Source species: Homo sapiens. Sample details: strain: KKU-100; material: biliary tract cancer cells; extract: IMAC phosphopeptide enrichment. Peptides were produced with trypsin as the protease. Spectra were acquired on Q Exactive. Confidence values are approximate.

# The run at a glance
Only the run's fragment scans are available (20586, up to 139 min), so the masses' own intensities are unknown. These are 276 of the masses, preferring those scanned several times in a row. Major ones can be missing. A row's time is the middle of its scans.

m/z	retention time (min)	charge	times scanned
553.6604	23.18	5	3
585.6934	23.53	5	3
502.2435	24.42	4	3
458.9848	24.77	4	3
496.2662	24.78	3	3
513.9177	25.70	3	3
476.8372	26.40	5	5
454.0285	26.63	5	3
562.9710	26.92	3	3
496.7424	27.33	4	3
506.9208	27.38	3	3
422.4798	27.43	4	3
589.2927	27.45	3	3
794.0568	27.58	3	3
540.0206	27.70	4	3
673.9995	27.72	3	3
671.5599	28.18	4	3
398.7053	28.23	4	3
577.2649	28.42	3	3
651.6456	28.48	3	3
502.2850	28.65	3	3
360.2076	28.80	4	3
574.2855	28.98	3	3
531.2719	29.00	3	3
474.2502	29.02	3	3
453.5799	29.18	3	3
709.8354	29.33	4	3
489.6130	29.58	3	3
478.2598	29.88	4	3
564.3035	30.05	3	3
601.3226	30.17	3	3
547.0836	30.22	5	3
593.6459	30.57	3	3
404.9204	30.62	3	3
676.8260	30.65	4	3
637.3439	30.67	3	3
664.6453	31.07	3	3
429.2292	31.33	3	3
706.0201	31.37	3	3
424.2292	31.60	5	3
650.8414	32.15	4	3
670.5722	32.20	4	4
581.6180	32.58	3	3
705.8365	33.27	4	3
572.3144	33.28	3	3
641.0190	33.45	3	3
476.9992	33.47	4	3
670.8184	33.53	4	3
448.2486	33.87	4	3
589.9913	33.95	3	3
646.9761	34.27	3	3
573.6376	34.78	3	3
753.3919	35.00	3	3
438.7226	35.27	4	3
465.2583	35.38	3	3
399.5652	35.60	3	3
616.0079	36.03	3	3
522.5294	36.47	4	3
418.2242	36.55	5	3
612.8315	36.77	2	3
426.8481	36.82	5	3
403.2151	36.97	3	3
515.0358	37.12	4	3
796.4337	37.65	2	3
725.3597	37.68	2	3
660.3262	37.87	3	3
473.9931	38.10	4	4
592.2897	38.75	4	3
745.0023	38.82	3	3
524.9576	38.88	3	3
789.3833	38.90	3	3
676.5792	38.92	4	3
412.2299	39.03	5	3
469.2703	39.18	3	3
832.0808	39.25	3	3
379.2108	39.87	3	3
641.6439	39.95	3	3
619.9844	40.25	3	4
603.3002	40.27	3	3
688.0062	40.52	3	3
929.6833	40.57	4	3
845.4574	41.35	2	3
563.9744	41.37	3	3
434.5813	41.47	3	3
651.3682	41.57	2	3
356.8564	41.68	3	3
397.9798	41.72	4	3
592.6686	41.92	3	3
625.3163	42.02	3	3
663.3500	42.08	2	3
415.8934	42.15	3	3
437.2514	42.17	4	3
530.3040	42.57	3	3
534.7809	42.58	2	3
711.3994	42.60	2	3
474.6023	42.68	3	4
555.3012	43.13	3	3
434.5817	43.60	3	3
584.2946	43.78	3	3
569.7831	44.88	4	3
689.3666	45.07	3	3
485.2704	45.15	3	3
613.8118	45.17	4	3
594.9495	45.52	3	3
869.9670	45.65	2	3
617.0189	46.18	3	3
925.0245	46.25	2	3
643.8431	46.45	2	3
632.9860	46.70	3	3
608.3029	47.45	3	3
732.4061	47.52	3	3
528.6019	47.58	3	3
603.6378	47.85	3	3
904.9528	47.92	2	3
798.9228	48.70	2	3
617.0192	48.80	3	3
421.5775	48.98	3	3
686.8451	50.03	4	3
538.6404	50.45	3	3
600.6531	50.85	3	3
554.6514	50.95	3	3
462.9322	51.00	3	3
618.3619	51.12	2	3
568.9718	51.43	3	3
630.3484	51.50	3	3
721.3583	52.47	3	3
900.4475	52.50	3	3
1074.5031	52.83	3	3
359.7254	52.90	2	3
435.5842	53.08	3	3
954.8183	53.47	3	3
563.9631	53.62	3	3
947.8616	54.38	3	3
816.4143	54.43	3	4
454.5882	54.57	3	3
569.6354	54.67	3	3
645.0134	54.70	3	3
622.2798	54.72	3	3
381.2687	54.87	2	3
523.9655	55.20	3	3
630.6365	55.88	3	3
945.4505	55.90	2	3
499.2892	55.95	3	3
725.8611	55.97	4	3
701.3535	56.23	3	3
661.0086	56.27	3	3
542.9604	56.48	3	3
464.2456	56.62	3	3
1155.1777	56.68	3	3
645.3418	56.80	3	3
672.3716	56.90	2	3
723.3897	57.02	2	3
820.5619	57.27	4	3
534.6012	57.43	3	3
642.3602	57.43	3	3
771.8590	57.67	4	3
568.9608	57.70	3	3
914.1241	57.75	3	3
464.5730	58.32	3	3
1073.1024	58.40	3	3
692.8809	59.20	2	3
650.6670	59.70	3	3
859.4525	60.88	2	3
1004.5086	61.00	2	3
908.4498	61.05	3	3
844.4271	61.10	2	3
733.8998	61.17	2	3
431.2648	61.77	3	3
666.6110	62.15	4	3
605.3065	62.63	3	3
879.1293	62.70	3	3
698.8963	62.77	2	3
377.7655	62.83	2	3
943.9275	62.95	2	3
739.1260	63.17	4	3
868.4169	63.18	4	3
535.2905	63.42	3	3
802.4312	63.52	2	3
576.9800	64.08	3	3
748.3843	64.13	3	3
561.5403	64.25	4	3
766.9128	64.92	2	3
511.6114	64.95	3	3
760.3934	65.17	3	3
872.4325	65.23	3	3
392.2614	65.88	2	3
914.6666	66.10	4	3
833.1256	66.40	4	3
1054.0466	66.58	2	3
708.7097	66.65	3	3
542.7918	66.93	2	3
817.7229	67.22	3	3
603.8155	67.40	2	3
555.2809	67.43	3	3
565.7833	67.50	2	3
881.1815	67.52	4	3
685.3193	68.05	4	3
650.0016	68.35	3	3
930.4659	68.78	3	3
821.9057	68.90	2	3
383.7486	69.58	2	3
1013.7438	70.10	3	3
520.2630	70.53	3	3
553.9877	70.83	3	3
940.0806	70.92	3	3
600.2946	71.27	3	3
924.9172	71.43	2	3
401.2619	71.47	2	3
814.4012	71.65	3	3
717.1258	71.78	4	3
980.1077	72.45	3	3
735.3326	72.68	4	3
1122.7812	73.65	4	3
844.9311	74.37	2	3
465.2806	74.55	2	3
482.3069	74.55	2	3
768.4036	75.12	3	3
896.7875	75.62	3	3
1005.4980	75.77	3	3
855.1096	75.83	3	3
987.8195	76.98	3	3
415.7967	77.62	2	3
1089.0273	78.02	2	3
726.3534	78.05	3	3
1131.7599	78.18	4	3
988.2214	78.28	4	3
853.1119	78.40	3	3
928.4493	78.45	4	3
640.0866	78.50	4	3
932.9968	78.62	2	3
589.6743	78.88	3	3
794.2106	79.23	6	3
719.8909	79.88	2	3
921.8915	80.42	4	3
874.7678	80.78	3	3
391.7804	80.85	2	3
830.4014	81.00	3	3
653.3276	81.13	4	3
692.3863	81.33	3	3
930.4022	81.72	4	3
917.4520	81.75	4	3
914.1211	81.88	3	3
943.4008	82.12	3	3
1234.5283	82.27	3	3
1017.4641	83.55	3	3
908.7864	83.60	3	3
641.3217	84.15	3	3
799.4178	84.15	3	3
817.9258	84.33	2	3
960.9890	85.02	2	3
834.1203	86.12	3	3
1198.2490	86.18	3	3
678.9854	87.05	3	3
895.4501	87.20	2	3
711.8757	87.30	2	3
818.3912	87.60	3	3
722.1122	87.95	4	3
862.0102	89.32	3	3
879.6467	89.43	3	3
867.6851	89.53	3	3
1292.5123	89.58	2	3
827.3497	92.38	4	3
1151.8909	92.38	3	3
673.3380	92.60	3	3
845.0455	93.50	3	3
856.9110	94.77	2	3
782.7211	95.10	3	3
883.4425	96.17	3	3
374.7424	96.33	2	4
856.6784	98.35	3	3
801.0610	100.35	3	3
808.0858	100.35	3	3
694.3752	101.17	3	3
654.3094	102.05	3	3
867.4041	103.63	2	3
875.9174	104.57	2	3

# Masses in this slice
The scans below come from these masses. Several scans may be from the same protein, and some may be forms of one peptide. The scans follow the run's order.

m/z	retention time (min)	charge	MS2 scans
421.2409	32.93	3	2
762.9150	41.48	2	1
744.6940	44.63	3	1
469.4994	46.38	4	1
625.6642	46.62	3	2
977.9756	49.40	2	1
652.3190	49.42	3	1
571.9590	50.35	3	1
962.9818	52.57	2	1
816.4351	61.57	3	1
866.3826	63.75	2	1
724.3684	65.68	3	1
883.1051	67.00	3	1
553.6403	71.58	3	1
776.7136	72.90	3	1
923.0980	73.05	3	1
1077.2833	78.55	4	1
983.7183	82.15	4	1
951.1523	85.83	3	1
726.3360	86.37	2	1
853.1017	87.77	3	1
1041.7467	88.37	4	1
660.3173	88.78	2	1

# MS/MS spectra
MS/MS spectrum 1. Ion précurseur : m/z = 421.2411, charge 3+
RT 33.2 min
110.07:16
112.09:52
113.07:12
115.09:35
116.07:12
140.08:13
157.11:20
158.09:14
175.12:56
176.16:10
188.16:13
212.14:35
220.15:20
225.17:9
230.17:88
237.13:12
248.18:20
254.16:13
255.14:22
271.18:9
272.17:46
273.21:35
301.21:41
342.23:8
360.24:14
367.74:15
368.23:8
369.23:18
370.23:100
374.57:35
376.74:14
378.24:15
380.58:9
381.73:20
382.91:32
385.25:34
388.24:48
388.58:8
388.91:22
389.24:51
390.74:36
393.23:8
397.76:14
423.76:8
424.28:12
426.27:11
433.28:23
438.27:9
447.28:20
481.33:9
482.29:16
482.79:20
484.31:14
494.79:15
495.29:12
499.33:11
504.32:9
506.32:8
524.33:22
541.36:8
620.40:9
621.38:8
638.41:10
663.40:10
Call: [+229.1629]-AS[+79.9663]PRRLPR
Conf.: 0.99
Peak assignments:
imm(R-NH3) 112.09
y1-H2O 157.11
y1-NH3 158.09
y1 175.12
tag ion 230.17
y2-H2O 254.16
y2-NH3 255.14
y4++ 271.18
y2 272.17
a1 273.21
b1 301.21
y3-NH3 368.23
b2-H3PO4 370.23
y3 385.25
prec-H3PO4+++ 388.58
y6-NH3++ 389.24
y6++ 397.76
y4-NH3 524.33
y4 541.36
int PRRLP 620.40

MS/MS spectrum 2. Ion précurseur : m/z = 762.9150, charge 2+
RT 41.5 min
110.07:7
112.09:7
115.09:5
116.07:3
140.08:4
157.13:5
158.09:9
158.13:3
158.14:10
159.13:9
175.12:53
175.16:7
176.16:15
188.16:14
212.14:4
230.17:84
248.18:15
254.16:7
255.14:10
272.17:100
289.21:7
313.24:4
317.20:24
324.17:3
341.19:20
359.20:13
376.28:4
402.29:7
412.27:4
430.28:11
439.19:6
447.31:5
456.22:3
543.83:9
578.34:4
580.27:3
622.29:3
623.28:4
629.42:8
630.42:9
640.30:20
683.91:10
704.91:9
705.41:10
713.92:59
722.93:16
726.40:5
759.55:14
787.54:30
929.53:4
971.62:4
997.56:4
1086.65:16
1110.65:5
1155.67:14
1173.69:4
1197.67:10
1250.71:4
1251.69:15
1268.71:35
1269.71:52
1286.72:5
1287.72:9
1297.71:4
Call: [+229.1629]-SIK[+229.1629]PSDS[+79.9663]PR
Conf.: 0.99
Peak assignments:
imm(R-NH3) 112.09
y1-NH3 158.09
y1 175.12
tag ion 230.17
y2-H2O 254.16
y2-NH3 255.14
y2 272.17
a1 289.21
b1 317.20
y3-H3PO4 341.19
a2 402.29
b2-H2O 412.27
b2 430.28
y4-H3PO4 456.22
b6++ 543.83
b7-H3PO4++ 578.34
y6-H3PO4 640.30
prec-H3PO4++ 713.92
a3 759.55
b3 787.54
b5 971.62
y7-H3PO4 997.56
b6 1086.65
y8-H3PO4 1110.65
b7-H3PO4 1155.67

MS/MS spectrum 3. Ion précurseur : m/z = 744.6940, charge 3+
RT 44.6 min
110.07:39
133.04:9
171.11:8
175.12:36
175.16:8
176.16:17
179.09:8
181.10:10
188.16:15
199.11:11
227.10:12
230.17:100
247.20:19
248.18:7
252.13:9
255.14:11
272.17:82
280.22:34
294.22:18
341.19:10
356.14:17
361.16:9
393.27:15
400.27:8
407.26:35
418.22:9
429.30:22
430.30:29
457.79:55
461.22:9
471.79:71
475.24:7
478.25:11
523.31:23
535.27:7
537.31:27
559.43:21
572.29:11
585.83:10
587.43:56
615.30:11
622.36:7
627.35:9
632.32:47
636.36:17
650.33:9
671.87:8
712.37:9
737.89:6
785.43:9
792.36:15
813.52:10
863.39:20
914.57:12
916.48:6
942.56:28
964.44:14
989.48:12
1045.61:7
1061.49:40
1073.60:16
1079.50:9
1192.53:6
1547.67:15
Call: [+229.1629]-K[+229.1629]PEEMPTAC[+57.0215]PGHS[+79.9663]PR
Conf.: 0.99
Peak assignments:
imm(H) 110.07
imm(C(cam)) 133.04
int PT-CO 171.11
y1 175.12
int PT-H2O 181.10
int PT 199.11
int PE 227.10
tag ion 230.17
y2-NH3 255.14
y2 272.17
b1++ 294.22
y3-H3PO4 341.19
int PEE 356.14
b3++ 407.26
b4++ 471.79
y4-H3PO4 478.25
y5-H3PO4 535.27
b5++ 537.31
a1 559.43
b6++ 585.83
b1 587.43
b7-H2O++ 627.35
y6-H3PO4 632.32
b7++ 636.36
b8++ 671.87
y7-H3PO4 792.36
b3 813.52
y8-H3PO4 863.39
a4 914.57
b4 942.56
y9-H3PO4 964.44
a5 1045.61
y10-H3PO4 1061.49
b5 1073.60
y11-H3PO4 1192.53
y14-H3PO4 1547.67

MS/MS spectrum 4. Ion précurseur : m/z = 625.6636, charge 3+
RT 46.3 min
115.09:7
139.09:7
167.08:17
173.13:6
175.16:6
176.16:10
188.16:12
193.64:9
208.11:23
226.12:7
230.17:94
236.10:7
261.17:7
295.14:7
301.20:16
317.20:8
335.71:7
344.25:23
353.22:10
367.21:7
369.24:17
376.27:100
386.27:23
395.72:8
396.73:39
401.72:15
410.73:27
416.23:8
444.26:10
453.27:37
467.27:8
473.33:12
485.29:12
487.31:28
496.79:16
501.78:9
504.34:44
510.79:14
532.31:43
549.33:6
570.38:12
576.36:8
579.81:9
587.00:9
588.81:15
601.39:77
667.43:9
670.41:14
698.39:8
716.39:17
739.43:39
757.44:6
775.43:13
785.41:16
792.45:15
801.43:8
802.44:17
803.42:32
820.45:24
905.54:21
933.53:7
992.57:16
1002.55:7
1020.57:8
Call: [+229.1629]-RYPSSISSS[+79.9663]PQK[+229.1629]
Conf.: 0.95
Peak assignments:
b1++ 193.64
int PQ 226.12
tag ion 230.17
y3++ 301.20
y4-H3PO4++ 335.71
b4++ 367.21
y1 376.27
b1 386.27
b5-H2O++ 401.72
b5++ 410.73
b6++ 467.27
y2-NH3 487.31
b7-H2O++ 501.78
y2 504.34
b7++ 510.79
b2-NH3 532.31
b2 549.33
b9-H3PO4++ 588.81
y3 601.39
y4-H3PO4 670.41
b4-NH3 716.39
y5-H3PO4 757.44
a5 792.45
b5-H2O 802.44
b5-NH3 803.42
b5 820.45
a6 905.54
b6 933.53
a7 992.57
b7-H2O 1002.55
b7 1020.57

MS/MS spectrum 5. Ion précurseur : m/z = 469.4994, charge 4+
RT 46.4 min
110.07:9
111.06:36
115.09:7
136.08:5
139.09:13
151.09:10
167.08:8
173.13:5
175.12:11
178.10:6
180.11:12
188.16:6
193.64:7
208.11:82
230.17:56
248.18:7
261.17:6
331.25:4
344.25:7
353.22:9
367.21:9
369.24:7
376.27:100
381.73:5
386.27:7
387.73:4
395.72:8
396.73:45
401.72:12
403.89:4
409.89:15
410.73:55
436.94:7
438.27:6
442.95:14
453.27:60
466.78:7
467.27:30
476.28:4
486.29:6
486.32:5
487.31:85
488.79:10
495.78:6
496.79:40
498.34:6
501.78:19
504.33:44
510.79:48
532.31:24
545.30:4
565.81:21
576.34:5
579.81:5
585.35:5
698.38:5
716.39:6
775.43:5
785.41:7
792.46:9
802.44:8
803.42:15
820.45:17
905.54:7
Same neutral mass as scan 4, at another charge and at about the same time. A modification may sit on another residue here, which would move the fragments between the two sites. Shared peaks include scan 4's b1, b1++, b4++, b5, b5++, b6++, y1 and y2.
Call: [+229.1629]-RYPSSIS[+79.9663]SSPQK[+229.1629]
Conf.: 0.65
Competing matches: [+229.1629]-RYPSSISSS[+79.9663]PQK[+229.1629] (confidence 0.20); [+229.1629]-RYPSSISS[+79.9663]SPQK[+229.1629] (confidence 0.15)
The fragments leave the site open.
Peak assignments, taking the likeliest candidate:
imm(Y) 136.08
b1++ 193.64
tag ion 230.17
b4++ 367.21
y1 376.27
b1 386.27
b5-H2O++ 401.72
b5++ 410.73
b6++ 467.27
y2-H2O 486.32
y2-NH3 487.31
b7-H3PO4++ 501.78
y2 504.33
b2-NH3 532.31
b8-H3PO4++ 545.30
b4-NH3 716.39
a5 792.46
b5-H2O 802.44
b5-NH3 803.42
b5 820.45

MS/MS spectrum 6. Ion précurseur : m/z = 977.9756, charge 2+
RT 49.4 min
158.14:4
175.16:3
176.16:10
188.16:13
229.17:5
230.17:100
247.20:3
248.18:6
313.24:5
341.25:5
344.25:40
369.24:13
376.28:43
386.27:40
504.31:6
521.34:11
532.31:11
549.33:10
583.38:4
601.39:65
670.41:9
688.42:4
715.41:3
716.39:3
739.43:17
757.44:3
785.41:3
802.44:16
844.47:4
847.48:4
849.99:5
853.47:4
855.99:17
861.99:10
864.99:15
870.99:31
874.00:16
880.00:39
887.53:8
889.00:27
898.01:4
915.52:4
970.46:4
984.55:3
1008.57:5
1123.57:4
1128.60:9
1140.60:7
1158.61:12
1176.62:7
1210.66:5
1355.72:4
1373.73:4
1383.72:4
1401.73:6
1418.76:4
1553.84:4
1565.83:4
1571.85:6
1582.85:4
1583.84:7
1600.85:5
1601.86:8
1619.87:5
Call: [+229.1629]-RYPSS[+79.9663]ISS[+79.9663]SPQK[+229.1629]
Conf.: 0.40
Competing matches: [+229.1629]-RYPSS[+79.9663]ISSS[+79.9663]PQK[+229.1629] (confidence 0.30); [+229.1629]-RYPSS[+79.9663]IS[+79.9663]SSPQK[+229.1629] (confidence 0.10); [+229.1629]-RYPS[+79.9663]SISS[+79.9663]SPQK[+229.1629] (confidence 0.05)
The fragments leave the site open.
Peak assignments, taking the likeliest candidate:
tag ion 230.17
y1 376.28
b1 386.27
a2 521.34
b2-NH3 532.31
b2 549.33
y3-H2O 583.38
y3 601.39
y4-H2O 670.41
y4 688.42
b4-H2O 715.41
b4-NH3 716.39
y5-H3PO4 757.44
b5-H3PO4 802.44
y6-H3PO4 844.47
b6-H3PO4 915.52

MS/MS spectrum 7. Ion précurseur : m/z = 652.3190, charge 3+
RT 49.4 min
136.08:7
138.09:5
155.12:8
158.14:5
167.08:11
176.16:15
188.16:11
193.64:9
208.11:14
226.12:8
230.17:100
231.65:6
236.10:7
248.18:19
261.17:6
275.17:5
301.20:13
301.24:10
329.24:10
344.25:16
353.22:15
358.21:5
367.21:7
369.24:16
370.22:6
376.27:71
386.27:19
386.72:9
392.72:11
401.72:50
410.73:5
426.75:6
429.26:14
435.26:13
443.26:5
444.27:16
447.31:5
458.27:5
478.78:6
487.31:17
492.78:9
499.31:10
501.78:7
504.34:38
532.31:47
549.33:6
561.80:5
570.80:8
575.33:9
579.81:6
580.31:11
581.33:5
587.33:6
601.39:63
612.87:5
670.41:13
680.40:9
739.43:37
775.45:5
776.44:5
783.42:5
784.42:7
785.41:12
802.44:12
Call: [+229.1629]-RYPSS[+79.9663]ISSS[+79.9663]PQK[+229.1629]
Conf.: 0.50
Competing matches: [+229.1629]-RYPS[+79.9663]SISSS[+79.9663]PQK[+229.1629] (confidence 0.20); [+229.1629]-RYPSS[+79.9663]IS[+79.9663]SSPQK[+229.1629] (confidence 0.10); [+229.1629]-RYPSS[+79.9663]ISS[+79.9663]SPQK[+229.1629] (confidence 0.05)
The fragments leave the site open.
Peak assignments, taking the likeliest candidate:
imm(Y) 136.08
b1++ 193.64
int PQ 226.12
tag ion 230.17
b2++ 275.17
y3++ 301.20
b4-H2O++ 358.21
b4++ 367.21
y1 376.27
b1 386.27
b5-H3PO4++ 401.72
b6-H3PO4++ 458.27
y2-NH3 487.31
b7-H3PO4++ 501.78
y2 504.34
b2-NH3 532.31
b2 549.33
y3 601.39
y4-H3PO4 670.41
b5-H3PO4 802.44

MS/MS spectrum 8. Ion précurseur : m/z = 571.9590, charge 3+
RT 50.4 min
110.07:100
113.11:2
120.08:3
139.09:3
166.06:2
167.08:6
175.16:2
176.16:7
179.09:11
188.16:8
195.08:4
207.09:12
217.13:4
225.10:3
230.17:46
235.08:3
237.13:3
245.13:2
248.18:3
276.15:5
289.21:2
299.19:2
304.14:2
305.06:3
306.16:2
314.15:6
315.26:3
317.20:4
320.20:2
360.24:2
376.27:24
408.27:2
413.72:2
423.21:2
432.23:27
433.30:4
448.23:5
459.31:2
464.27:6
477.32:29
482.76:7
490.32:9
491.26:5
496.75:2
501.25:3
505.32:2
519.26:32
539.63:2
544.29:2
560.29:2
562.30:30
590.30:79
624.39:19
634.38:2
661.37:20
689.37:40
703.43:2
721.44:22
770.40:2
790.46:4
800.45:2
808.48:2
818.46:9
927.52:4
Call: [+229.1629]-SDSAVHS[+79.9663]PFTK[+229.1629]
Conf.: 0.99
Peak assignments:
imm(H) 110.07
imm(F) 120.08
int PF-CO 217.13
tag ion 230.17
int VH 237.13
int PF 245.13
a1 289.21
int HS[+79.9663] 305.06
b1 317.20
y1 376.27
b6++ 413.72
b2 432.23
b7-H3PO4++ 448.23
y2-H2O 459.31
y6-H3PO4++ 464.27
y2 477.32
a3 491.26
b8-H3PO4++ 496.75
b3-H2O 501.25
b3 519.26
a4 562.30
b4 590.30
y3 624.39
a5 661.37
b5 689.37
y4-H2O 703.43
y4 721.44
y5-H3PO4 790.46
y6-H3PO4 927.52

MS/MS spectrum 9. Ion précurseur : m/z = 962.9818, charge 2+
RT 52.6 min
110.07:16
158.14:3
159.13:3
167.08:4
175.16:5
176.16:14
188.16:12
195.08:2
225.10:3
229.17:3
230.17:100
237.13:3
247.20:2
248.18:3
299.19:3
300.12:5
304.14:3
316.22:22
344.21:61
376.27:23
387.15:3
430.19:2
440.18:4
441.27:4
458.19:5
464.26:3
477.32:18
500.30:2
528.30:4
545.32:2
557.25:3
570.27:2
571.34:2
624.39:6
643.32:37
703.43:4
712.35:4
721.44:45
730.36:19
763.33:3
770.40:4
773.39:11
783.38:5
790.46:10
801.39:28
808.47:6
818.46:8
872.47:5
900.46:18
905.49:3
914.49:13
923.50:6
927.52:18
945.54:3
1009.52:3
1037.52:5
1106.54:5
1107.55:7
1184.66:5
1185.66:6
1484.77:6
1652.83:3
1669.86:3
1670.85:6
Compared with scan 8, this peptide measures about 211.09 Da heavier. The peaks in common include scan 8's y1, y2, y3 and y4. Moved by the same mass: scan 8's b1 to 528.30 (b3 here), b2 to 643.32 (b4 here), b3 to 730.36 (b5 here), b4 to 801.39 (b6 here), b5 to 900.46 (b7 here).
Call: [+229.1629]-NPSDSAVHS[+79.9663]PFTK[+229.1629]
Conf.: 0.99
Peak assignments:
imm(H) 110.07
tag ion 230.17
int VH 237.13
int PSD 300.12
a1 316.22
b1 344.21
y1 376.27
int PSDS 387.15
b2 441.27
int PSDSA 458.19
y6-H3PO4++ 464.26
y2 477.32
a3 500.30
b3 528.30
int PSDSAV 557.25
y3 624.39
b4 643.32
y4-H2O 703.43
b5-H2O 712.35
y4 721.44
b5 730.36
a6 773.39
b6-H2O 783.38
y5-H3PO4 790.46
b6 801.39
a7 872.47
b7 900.46
y6-H3PO4 927.52
a8 1009.52
b8 1037.52
b9-H3PO4 1106.54
y7-NH3 1107.55
y9-H3PO4 1184.66
y9-H3PO4 isotope 1185.66

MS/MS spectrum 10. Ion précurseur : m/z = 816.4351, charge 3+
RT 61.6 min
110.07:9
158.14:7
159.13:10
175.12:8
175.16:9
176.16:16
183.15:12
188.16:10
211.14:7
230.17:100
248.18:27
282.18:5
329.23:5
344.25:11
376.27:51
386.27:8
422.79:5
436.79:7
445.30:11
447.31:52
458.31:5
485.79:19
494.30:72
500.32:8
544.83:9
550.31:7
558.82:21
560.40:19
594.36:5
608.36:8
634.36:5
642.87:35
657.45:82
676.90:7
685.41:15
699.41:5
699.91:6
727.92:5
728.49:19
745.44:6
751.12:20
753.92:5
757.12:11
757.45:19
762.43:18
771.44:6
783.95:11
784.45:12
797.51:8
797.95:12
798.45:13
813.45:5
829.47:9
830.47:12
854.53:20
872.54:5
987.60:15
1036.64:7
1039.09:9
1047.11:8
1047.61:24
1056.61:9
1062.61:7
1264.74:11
Call: [+229.1629]-RK[+229.1629]EDEVS[+79.9663]IGS[+79.9663]APLAK[+229.1629]
Conf.: 0.99
Peak assignments:
int PL-CO 183.15
int PL 211.14
tag ion 230.17
int APL 282.18
y4++ 329.23
y1 376.27
b1 386.27
b3++ 436.79
y2 447.31
b4-NH3++ 485.79
b4++ 494.30
b5-NH3++ 550.31
b5++ 558.82
y3 560.40
b6++ 608.36
b7-H3PO4++ 642.87
y4 657.45
b8-H3PO4++ 699.41
b8-H3PO4++ isotope 699.91
b9-H3PO4++ 727.92
y5 728.49
y6-H3PO4 797.51
y7-H3PO4 854.53
b4 987.60

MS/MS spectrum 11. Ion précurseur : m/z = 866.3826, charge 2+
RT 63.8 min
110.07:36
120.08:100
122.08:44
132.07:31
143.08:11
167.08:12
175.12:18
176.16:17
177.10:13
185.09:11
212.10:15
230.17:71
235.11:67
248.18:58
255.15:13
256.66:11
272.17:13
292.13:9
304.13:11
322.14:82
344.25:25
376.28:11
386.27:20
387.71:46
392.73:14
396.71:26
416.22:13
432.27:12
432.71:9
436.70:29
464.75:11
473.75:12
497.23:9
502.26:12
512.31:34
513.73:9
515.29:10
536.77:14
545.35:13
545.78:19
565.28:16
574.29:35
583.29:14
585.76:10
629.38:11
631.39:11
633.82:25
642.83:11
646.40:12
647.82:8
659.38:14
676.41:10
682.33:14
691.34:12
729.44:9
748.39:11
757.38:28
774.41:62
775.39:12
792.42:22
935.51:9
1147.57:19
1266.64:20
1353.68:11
Call: no confident match

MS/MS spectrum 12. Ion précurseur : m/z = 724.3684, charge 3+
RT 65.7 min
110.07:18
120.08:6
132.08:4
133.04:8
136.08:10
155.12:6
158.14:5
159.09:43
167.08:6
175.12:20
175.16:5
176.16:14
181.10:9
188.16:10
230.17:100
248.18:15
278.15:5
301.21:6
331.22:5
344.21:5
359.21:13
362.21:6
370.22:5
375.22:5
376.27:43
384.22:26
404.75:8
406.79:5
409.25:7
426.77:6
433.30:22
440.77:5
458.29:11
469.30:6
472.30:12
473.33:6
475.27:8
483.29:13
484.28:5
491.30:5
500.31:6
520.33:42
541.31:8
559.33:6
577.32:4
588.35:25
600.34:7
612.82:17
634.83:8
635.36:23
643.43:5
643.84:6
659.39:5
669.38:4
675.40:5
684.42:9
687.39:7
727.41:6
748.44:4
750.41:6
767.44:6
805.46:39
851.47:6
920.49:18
Call: [+229.1629]-NRPTS[+79.9663]ISWDGLDSGK[+229.1629]
Conf.: 0.75
Competing matches: [+229.1629]-NRPT[+79.9663]SISWDGLDSGK[+229.1629] (confidence 0.20)
The fragments leave the site open.
Peak assignments, taking the likeliest candidate:
imm(W) 159.09
tag ion 230.17
b1 344.21
y1 376.27
b5-H3PO4++ 384.22
y2 433.30
b6-H3PO4++ 440.77
b2-NH3 483.29
b7-H3PO4++ 484.28
b2 500.31
y3 520.33
b8-H3PO4++ 577.32
b9-H3PO4++ 634.83
y4 635.36
y5 748.44
b5-H3PO4 767.44
y6 805.46
y7 920.49

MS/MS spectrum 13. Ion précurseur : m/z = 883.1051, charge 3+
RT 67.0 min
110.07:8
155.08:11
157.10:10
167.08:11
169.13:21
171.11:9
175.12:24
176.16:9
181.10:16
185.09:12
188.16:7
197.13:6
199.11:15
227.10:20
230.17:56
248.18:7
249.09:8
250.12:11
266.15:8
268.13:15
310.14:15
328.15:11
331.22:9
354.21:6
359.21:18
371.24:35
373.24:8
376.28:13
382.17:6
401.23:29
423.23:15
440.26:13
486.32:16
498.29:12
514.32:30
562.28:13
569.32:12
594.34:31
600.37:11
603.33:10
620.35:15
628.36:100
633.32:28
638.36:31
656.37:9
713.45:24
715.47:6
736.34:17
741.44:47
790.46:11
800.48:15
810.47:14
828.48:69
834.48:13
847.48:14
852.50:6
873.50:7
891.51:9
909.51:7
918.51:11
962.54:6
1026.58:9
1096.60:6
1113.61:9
Call: [+229.1629]-GNLNLSPTSPETM[+15.9949]AGPVPTS[+79.9663]PVR
Conf.: 0.98
Peak assignments:
int GP 155.08
int SP-CO 157.10
int SP-H2O 167.08
int PV-CO 169.13
int PT-CO 171.11
y1 175.12
int PT-H2O 181.10
int SP 185.09
int PV 197.13
int PT 199.11
int PE 227.10
tag ion 230.17
int TM[+15.9949] 249.09
int PET-H2O 310.14
int PET 328.15
y3-NH3 354.21
y3 371.24
a2 373.24
b2 401.23
y4-H3PO4 440.26
a3 486.32
b3 514.32
a4 600.37
b4 628.36
y6-H3PO4 638.36
a5 713.45
y6 736.34
b5 741.44
a6 800.48
b6-H2O 810.47
b6 828.48
y8-H3PO4 834.48
y9-H3PO4 891.51
y10-H3PO4 962.54
b8 1026.58
b9 1113.61

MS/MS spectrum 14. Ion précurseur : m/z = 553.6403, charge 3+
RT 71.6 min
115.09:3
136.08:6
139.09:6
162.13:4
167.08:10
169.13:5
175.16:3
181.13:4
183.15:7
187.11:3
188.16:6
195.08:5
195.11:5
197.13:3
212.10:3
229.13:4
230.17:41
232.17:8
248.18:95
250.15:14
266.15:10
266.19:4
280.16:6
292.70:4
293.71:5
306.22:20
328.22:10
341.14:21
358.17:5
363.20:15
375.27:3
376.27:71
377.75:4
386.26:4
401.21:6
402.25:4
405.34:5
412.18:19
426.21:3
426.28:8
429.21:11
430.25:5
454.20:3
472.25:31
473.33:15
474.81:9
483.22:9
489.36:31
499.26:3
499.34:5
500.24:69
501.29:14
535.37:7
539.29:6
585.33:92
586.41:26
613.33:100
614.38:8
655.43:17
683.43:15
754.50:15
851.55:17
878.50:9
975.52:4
Call: [+229.1629]-ATPGAHT[+79.9663]GAIPK[+229.1629]
Conf.: 0.90
Peak assignments:
tag ion 230.17
y3++ 293.71
y1 376.27
b2 402.25
y2 473.33
y3 586.41
b9-H3PO4 975.52

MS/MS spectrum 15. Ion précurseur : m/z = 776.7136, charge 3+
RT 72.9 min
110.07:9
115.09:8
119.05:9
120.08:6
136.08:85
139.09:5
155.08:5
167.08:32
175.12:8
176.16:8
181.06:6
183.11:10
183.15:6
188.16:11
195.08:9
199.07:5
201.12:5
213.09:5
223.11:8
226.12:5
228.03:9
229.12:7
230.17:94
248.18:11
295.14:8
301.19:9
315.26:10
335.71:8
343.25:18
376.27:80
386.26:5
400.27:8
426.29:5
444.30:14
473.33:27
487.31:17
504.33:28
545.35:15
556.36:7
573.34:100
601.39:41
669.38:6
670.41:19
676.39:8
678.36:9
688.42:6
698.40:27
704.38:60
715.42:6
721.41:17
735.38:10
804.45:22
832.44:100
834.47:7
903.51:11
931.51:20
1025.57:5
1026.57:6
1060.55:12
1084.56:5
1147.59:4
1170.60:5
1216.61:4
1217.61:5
Call: [+229.1629]-LTEMQVESSYYS[+79.9663]PQK[+229.1629]
Conf.: 0.85
Competing matches: [+229.1629]-LTEMQVESS[+79.9663]YYSPQK[+229.1629] (confidence 0.10)
The fragments leave the site open.
Peak assignments, taking the likeliest candidate:
imm(Y) 136.08
int VE-CO 201.12
int PQ 226.12
int VE 229.12
tag ion 230.17
y3++ 301.19
a1 315.26
y4-H3PO4++ 335.71
b1 343.25
y1 376.27
b2-H2O 426.29
b2 444.30
y2-NH3 487.31
y2 504.33
a3 545.35
b3 573.34
y3 601.39
y4-H3PO4 670.41
a4 676.39
b4 704.38
a5 804.45
b5 832.44
a6 903.51
b6 931.51
b7 1060.55
b8 1147.59
y8-H3PO4 1170.60
b9-H2O 1216.61
b9-H2O isotope 1217.61

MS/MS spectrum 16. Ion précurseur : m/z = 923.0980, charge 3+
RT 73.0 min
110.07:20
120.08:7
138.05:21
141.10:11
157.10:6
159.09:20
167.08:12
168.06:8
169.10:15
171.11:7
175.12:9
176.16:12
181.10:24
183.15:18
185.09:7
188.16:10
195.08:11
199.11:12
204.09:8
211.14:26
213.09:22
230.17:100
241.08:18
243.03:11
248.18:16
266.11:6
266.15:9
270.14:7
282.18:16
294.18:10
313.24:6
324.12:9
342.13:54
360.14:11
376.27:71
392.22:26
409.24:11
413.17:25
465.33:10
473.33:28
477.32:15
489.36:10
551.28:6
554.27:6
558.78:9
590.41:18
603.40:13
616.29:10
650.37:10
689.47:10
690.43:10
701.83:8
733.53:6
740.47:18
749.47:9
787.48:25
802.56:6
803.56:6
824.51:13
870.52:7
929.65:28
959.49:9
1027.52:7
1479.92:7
Call: [+229.1629]-K[+229.1629]DDS[+79.9663]DDDGGGWIT[+79.9663]PSNIK[+229.1629]
Conf.: 0.99
Peak assignments:
imm(W) 159.09
tag ion 230.17
y1 376.27
b3++ 409.24
y2 489.36
b6-H3PO4++ 558.78
y3 603.40
b7-H3PO4++ 616.29
y4 690.43
b10-H3PO4++ 701.83
y5 787.48
y6-H3PO4 870.52

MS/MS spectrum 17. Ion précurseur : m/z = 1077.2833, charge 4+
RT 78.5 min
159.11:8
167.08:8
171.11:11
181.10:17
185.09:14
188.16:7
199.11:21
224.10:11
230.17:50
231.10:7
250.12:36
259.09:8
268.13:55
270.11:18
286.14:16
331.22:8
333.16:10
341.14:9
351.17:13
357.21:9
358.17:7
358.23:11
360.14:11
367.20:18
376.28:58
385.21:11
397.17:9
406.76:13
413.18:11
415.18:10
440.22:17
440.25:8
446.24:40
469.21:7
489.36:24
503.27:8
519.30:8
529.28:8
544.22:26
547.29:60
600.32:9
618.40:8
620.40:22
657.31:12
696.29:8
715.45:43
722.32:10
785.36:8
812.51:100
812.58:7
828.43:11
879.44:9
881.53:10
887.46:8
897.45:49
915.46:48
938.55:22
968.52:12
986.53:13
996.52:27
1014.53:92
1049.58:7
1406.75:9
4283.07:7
Call: [+229.1629]-TDTPPSSVPTSVISTPSTEEIQSETPGDAQGS[+79.9663]PPELK[+229.1629] isolated at M+1
Conf.: 0.90
Peak assignments:
int PS-H2O 167.08
int TP-CO 171.11
int TP-H2O 181.10
int PS 185.09
int TP 199.11
tag ion 230.17
int TE 231.10
int EE 259.09
int PTS-H2O 268.13
int PGD 270.11
int PTS 286.14
b1 331.22
int PGDA 341.14
y4++ 358.23
int TEE 360.14
y1 376.28
int SVPT 385.21
y5++ 406.76
int PSTE 415.18
b2 446.24
int PGDAQ 469.21
y2 489.36
a3 519.30
b3-H2O 529.28
int PSTEE 544.22
b3 547.29
y3 618.40
int PSTEEI 657.31
y4 715.45
y5 812.51
b6 828.43
y6-H3PO4 881.53
a7 887.46
b7-H2O 897.45
b7 915.46
y7-H3PO4 938.55
a8 986.53
b8-H2O 996.52
b8 1014.53
y12-H3PO4 1406.75

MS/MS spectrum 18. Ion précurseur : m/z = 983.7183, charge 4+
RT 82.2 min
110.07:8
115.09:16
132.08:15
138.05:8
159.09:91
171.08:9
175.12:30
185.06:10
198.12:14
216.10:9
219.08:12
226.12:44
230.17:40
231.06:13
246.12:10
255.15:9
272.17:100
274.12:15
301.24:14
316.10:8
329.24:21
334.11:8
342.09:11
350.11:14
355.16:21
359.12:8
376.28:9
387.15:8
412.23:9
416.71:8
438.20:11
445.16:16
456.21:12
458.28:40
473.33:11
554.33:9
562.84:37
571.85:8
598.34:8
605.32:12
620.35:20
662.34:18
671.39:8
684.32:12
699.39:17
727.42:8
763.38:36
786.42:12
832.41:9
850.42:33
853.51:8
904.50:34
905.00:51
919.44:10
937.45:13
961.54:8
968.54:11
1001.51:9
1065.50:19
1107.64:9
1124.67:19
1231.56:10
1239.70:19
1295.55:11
Call: [+229.1629]-VEM[+15.9949]GTSSQNDVDMSWIPQETLNQINK[+229.1629]AS[+79.9663]PR isolated at M+2
Conf.: 0.75
Competing matches: [+229.1629]-VEM[+15.9949]GTSSQN[+0.9840]DVDMS[+79.9663]WIPQETLNQINK[+229.1629]ASPR isolated at M+1 (confidence 0.10)
Peak assignments, taking the likeliest candidate:
imm(W) 159.09
y1 175.12
int PQ-CO 198.12
int SQ 216.10
int MS 219.08
int PQ 226.12
tag ion 230.17
int SW-CO 246.12
y2-NH3 255.15
y2 272.17
int SW 274.12
a1 301.24
int EM[+15.9949]G-H2O 316.10
b1 329.24
int EM[+15.9949]G 334.11
int PQE 355.16
y4-H3PO4 412.23
int PQET 456.21
b2 458.28
y8-H3PO4++ 562.84
b4-CH4SO 598.34
b3 605.32
b4 662.34
b5-CH4SO 699.39
b5 763.38
b6-CH4SO 786.42
b6-H2O 832.41
b6 850.42
b7-H2O 919.44
b7 937.45
b8-CH4SO 1001.51
b8 1065.50
y8-H3PO4 1124.67

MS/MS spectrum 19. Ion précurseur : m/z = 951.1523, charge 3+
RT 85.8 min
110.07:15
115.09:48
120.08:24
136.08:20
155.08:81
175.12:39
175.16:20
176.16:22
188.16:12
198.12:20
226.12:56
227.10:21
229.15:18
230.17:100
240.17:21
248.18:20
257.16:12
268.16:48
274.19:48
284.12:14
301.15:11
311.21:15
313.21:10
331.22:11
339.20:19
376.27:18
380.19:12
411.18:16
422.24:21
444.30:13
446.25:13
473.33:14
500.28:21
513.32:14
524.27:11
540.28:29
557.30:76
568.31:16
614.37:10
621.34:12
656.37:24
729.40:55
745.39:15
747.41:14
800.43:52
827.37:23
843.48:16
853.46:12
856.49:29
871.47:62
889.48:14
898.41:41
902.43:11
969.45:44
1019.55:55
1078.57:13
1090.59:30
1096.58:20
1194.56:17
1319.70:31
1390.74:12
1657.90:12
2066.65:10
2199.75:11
Call: [+229.1629]-TLS[+79.9663]TDAAPQPGLATQAYSLVGPEVR
Conf.: 0.50
Competing matches: [+229.1629]-TLST[+79.9663]DAAPQPGLATQAYSLVGPEVR (confidence 0.45)
The fragments leave the site open.
Peak assignments, taking the likeliest candidate:
imm(Y) 136.08
int PG 155.08
y1 175.12
int PQ-CO 198.12
int PQ 226.12
int PE 227.10
tag ion 230.17
y2-NH3 257.16
int PGL 268.16
y2 274.19
int GPE 284.12
int ATQ 301.15
b1 331.22
int PGLA 339.20
int PQPG 380.19
b2 444.30
y4 500.28
b3-H3PO4 513.32
y5-NH3 540.28
y5 557.30
int PGLATQ 568.31
b4-H3PO4 614.37
y6 656.37
b5-H3PO4 729.40
b6-H3PO4 800.43
b5 827.37
y8 856.49
b7-H3PO4 871.47
b6 898.41
b7 969.45
y9 1019.55
y10 1090.59
b9-H3PO4 1096.58
b9 1194.56
y12 1319.70
y13 1390.74
y16 1657.90

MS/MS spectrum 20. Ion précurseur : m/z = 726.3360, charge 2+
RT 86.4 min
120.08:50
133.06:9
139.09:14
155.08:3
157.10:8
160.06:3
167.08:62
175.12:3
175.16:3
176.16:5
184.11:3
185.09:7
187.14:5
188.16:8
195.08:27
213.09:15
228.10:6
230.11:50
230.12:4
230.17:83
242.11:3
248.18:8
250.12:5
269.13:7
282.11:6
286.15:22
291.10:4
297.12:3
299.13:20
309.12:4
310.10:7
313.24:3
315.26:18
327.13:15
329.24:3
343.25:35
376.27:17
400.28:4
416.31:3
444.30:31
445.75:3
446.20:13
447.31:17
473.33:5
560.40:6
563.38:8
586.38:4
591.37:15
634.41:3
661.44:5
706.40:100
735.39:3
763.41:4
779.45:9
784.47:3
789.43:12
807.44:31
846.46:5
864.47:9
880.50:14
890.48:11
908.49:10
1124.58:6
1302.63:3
Call: [+229.1629]-LTFDTTFS[+79.9663]PN
Conf.: 0.99
Peak assignments:
imm(F) 120.08
y1 133.06
y2-NH3 213.09
y2 230.11
tag ion 230.17
y3-H3PO4 299.13
a1 315.26
b1 343.25
a2 416.31
b2 444.30
y4-H3PO4 446.20
a3 563.38
b3 591.37
b4 706.40
a5 779.45
b5-H2O 789.43
b5 807.44
a6 880.50
b6-H2O 890.48
b6 908.49
b8-H3PO4 1124.58

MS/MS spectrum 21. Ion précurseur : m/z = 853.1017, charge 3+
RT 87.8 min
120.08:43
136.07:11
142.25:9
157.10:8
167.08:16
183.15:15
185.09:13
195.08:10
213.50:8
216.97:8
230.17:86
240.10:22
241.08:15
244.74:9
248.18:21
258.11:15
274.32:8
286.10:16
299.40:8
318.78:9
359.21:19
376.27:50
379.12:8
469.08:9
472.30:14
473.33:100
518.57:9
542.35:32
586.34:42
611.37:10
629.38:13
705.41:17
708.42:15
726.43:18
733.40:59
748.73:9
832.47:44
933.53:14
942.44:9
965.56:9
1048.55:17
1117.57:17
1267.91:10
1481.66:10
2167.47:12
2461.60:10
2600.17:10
Call: [+229.1629]-ELNFVTDSVEQELPSS[+79.9663]PK[+229.1629]
Conf.: 0.95
Peak assignments:
imm(F) 120.08
int PS-CO 157.10
int PS-H2O 167.08
int PS 185.09
tag ion 230.17
int EQ-H2O 240.10
int EQ 258.11
b1 359.21
y1 376.27
b2 472.30
y2 473.33
y3-H3PO4 542.35
b3 586.34
y4-H3PO4 629.38
a4 705.41
y5-H3PO4 726.43
b4 733.40
b5 832.47
b6 933.53
b7 1048.55
b8-H2O 1117.57

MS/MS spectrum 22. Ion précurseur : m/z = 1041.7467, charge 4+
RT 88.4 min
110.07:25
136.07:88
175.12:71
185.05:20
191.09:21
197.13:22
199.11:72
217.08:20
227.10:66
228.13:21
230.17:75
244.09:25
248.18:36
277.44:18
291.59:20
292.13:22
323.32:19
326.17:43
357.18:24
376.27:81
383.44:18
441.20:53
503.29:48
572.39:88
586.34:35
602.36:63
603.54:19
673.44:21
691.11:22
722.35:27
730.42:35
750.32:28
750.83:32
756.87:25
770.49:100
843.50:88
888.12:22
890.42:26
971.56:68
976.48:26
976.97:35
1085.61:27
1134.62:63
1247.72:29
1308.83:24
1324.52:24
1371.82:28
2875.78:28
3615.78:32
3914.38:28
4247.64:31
Call: [+229.1629]-RK[+229.1629]GS[+79.9663]DDDGGDS[+79.9663]PVQDIDTPEVDLYQLQVNTLR
Conf.: 0.55
Competing matches: [+229.1629]-RK[+229.1629]GS[+79.9663]DDDGGDSPVQDIDT[+79.9663]PEVDLYQLQVNTLR (confidence 0.15); [+229.1629]-RK[+229.1629]GSDDDGGDS[+79.9663]PVQDIDT[+79.9663]PEVDLYQLQVNTLR (confidence 0.15)
The fragments leave the site open.
Peak assignments, taking the likeliest candidate:
imm(Y) 136.07
y1 175.12
tag ion 230.17
int PEV 326.17
int QDI 357.18
int PEVD 441.20
y4 503.29
y5 602.36
y6 730.42
y7 843.50
y8 971.56
y9 1134.62

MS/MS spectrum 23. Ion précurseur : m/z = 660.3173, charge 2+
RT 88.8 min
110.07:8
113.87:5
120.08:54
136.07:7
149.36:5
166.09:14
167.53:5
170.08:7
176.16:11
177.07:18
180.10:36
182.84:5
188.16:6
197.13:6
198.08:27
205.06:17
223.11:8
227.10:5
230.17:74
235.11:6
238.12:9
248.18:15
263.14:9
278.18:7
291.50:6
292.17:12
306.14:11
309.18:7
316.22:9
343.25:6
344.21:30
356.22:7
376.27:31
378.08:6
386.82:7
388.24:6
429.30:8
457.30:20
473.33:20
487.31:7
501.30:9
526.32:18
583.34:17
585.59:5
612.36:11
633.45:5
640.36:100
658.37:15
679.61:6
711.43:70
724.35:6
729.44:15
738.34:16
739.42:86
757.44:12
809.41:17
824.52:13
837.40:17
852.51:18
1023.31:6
Call: unassigned

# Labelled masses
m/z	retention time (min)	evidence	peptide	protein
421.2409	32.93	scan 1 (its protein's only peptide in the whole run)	[+229.1629]-AS[+79.9663]PRRLPR	SSR1 (rests on one peptide)
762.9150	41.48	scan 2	[+229.1629]-SIK[+229.1629]PSDS[+79.9663]PR	ZNF592
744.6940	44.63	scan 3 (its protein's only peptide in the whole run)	[+229.1629]-K[+229.1629]PEEMPTAC[+57.0215]PGHS[+79.9663]PR	SMARCAL1 (rests on one peptide)
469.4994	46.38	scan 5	[+229.1629]-RYPSSIS[+79.9663]SSPQK[+229.1629] (site uncertain)	UBAP2L
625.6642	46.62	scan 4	[+229.1629]-RYPSSISSS[+79.9663]PQK[+229.1629]	UBAP2L
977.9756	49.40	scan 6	[+229.1629]-RYPSS[+79.9663]ISS[+79.9663]SPQK[+229.1629] (site uncertain)	UBAP2L
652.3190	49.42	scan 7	[+229.1629]-RYPSS[+79.9663]ISSS[+79.9663]PQK[+229.1629] (site uncertain)	UBAP2L
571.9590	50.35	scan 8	[+229.1629]-SDSAVHS[+79.9663]PFTK[+229.1629]	UBAP2L
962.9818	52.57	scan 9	[+229.1629]-NPSDSAVHS[+79.9663]PFTK[+229.1629]	UBAP2L
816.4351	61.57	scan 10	[+229.1629]-RK[+229.1629]EDEVS[+79.9663]IGS[+79.9663]APLAK[+229.1629]	VPS13B
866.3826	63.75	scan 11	not assigned	-
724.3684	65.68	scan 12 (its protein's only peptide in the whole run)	[+229.1629]-NRPTS[+79.9663]ISWDGLDSGK[+229.1629] (site uncertain)	PEBP1 (rests on one peptide)
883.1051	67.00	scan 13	[+229.1629]-GNLNLSPTSPETM[+15.9949]AGPVPTS[+79.9663]PVR	VPS13B
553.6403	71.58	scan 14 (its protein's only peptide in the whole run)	[+229.1629]-ATPGAHT[+79.9663]GAIPK[+229.1629]	ARMCX2 (rests on one peptide)
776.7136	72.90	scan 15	[+229.1629]-LTEMQVESSYYS[+79.9663]PQK[+229.1629] (site uncertain)	VPS13B
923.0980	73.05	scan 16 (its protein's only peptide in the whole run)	[+229.1629]-K[+229.1629]DDS[+79.9663]DDDGGGWIT[+79.9663]PSNIK[+229.1629]	NOB1 (rests on one peptide)
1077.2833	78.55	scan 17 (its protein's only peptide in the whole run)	[+229.1629]-TDTPPSSVPTSVISTPSTEEIQSETPGDAQGS[+79.9663]PPELK[+229.1629] isolated at M+1	CHAF1B (rests on one peptide)
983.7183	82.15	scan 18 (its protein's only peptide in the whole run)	[+229.1629]-VEM[+15.9949]GTSSQNDVDMSWIPQETLNQINK[+229.1629]AS[+79.9663]PR isolated at M+2 (modification uncertain)	SSR1 (rests on one peptide)
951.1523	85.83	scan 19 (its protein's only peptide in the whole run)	[+229.1629]-TLS[+79.9663]TDAAPQPGLATQAYSLVGPEVR (site uncertain)	CLMP (rests on one peptide)
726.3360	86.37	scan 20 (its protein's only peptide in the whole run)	[+229.1629]-LTFDTTFS[+79.9663]PN	VDAC2 (rests on one peptide)
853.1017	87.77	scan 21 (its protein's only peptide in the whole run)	[+229.1629]-ELNFVTDSVEQELPSS[+79.9663]PK[+229.1629]	CEP76 (rests on one peptide)
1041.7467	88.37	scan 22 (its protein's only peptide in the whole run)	[+229.1629]-RK[+229.1629]GS[+79.9663]DDDGGDS[+79.9663]PVQDIDTPEVDLYQLQVNTLR (site uncertain)	SAP30 (rests on one peptide)
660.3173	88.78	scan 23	not assigned	-

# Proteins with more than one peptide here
- Scans 1 and 18: 2 peptides of Translocon-associated protein subunit alpha (SSR1, P43307). These scans cover residues 241-274 of its 286 residues.
- Scans 4, 5, 6, 7, 8 and 9: 3 peptides of Ubiquitin-associated protein 2-like (UBAP2L, Q14157). These scans cover residues 408-420 and 601-612 of its 1087 residues.
- Scans 10, 13 and 15: 3 peptides of Intermembrane lipid transfer protein VPS13B (VPS13B, Q7Z7G8). These scans cover residues 403-417, 993-1007 and 1244-1266 of its 4022 residues.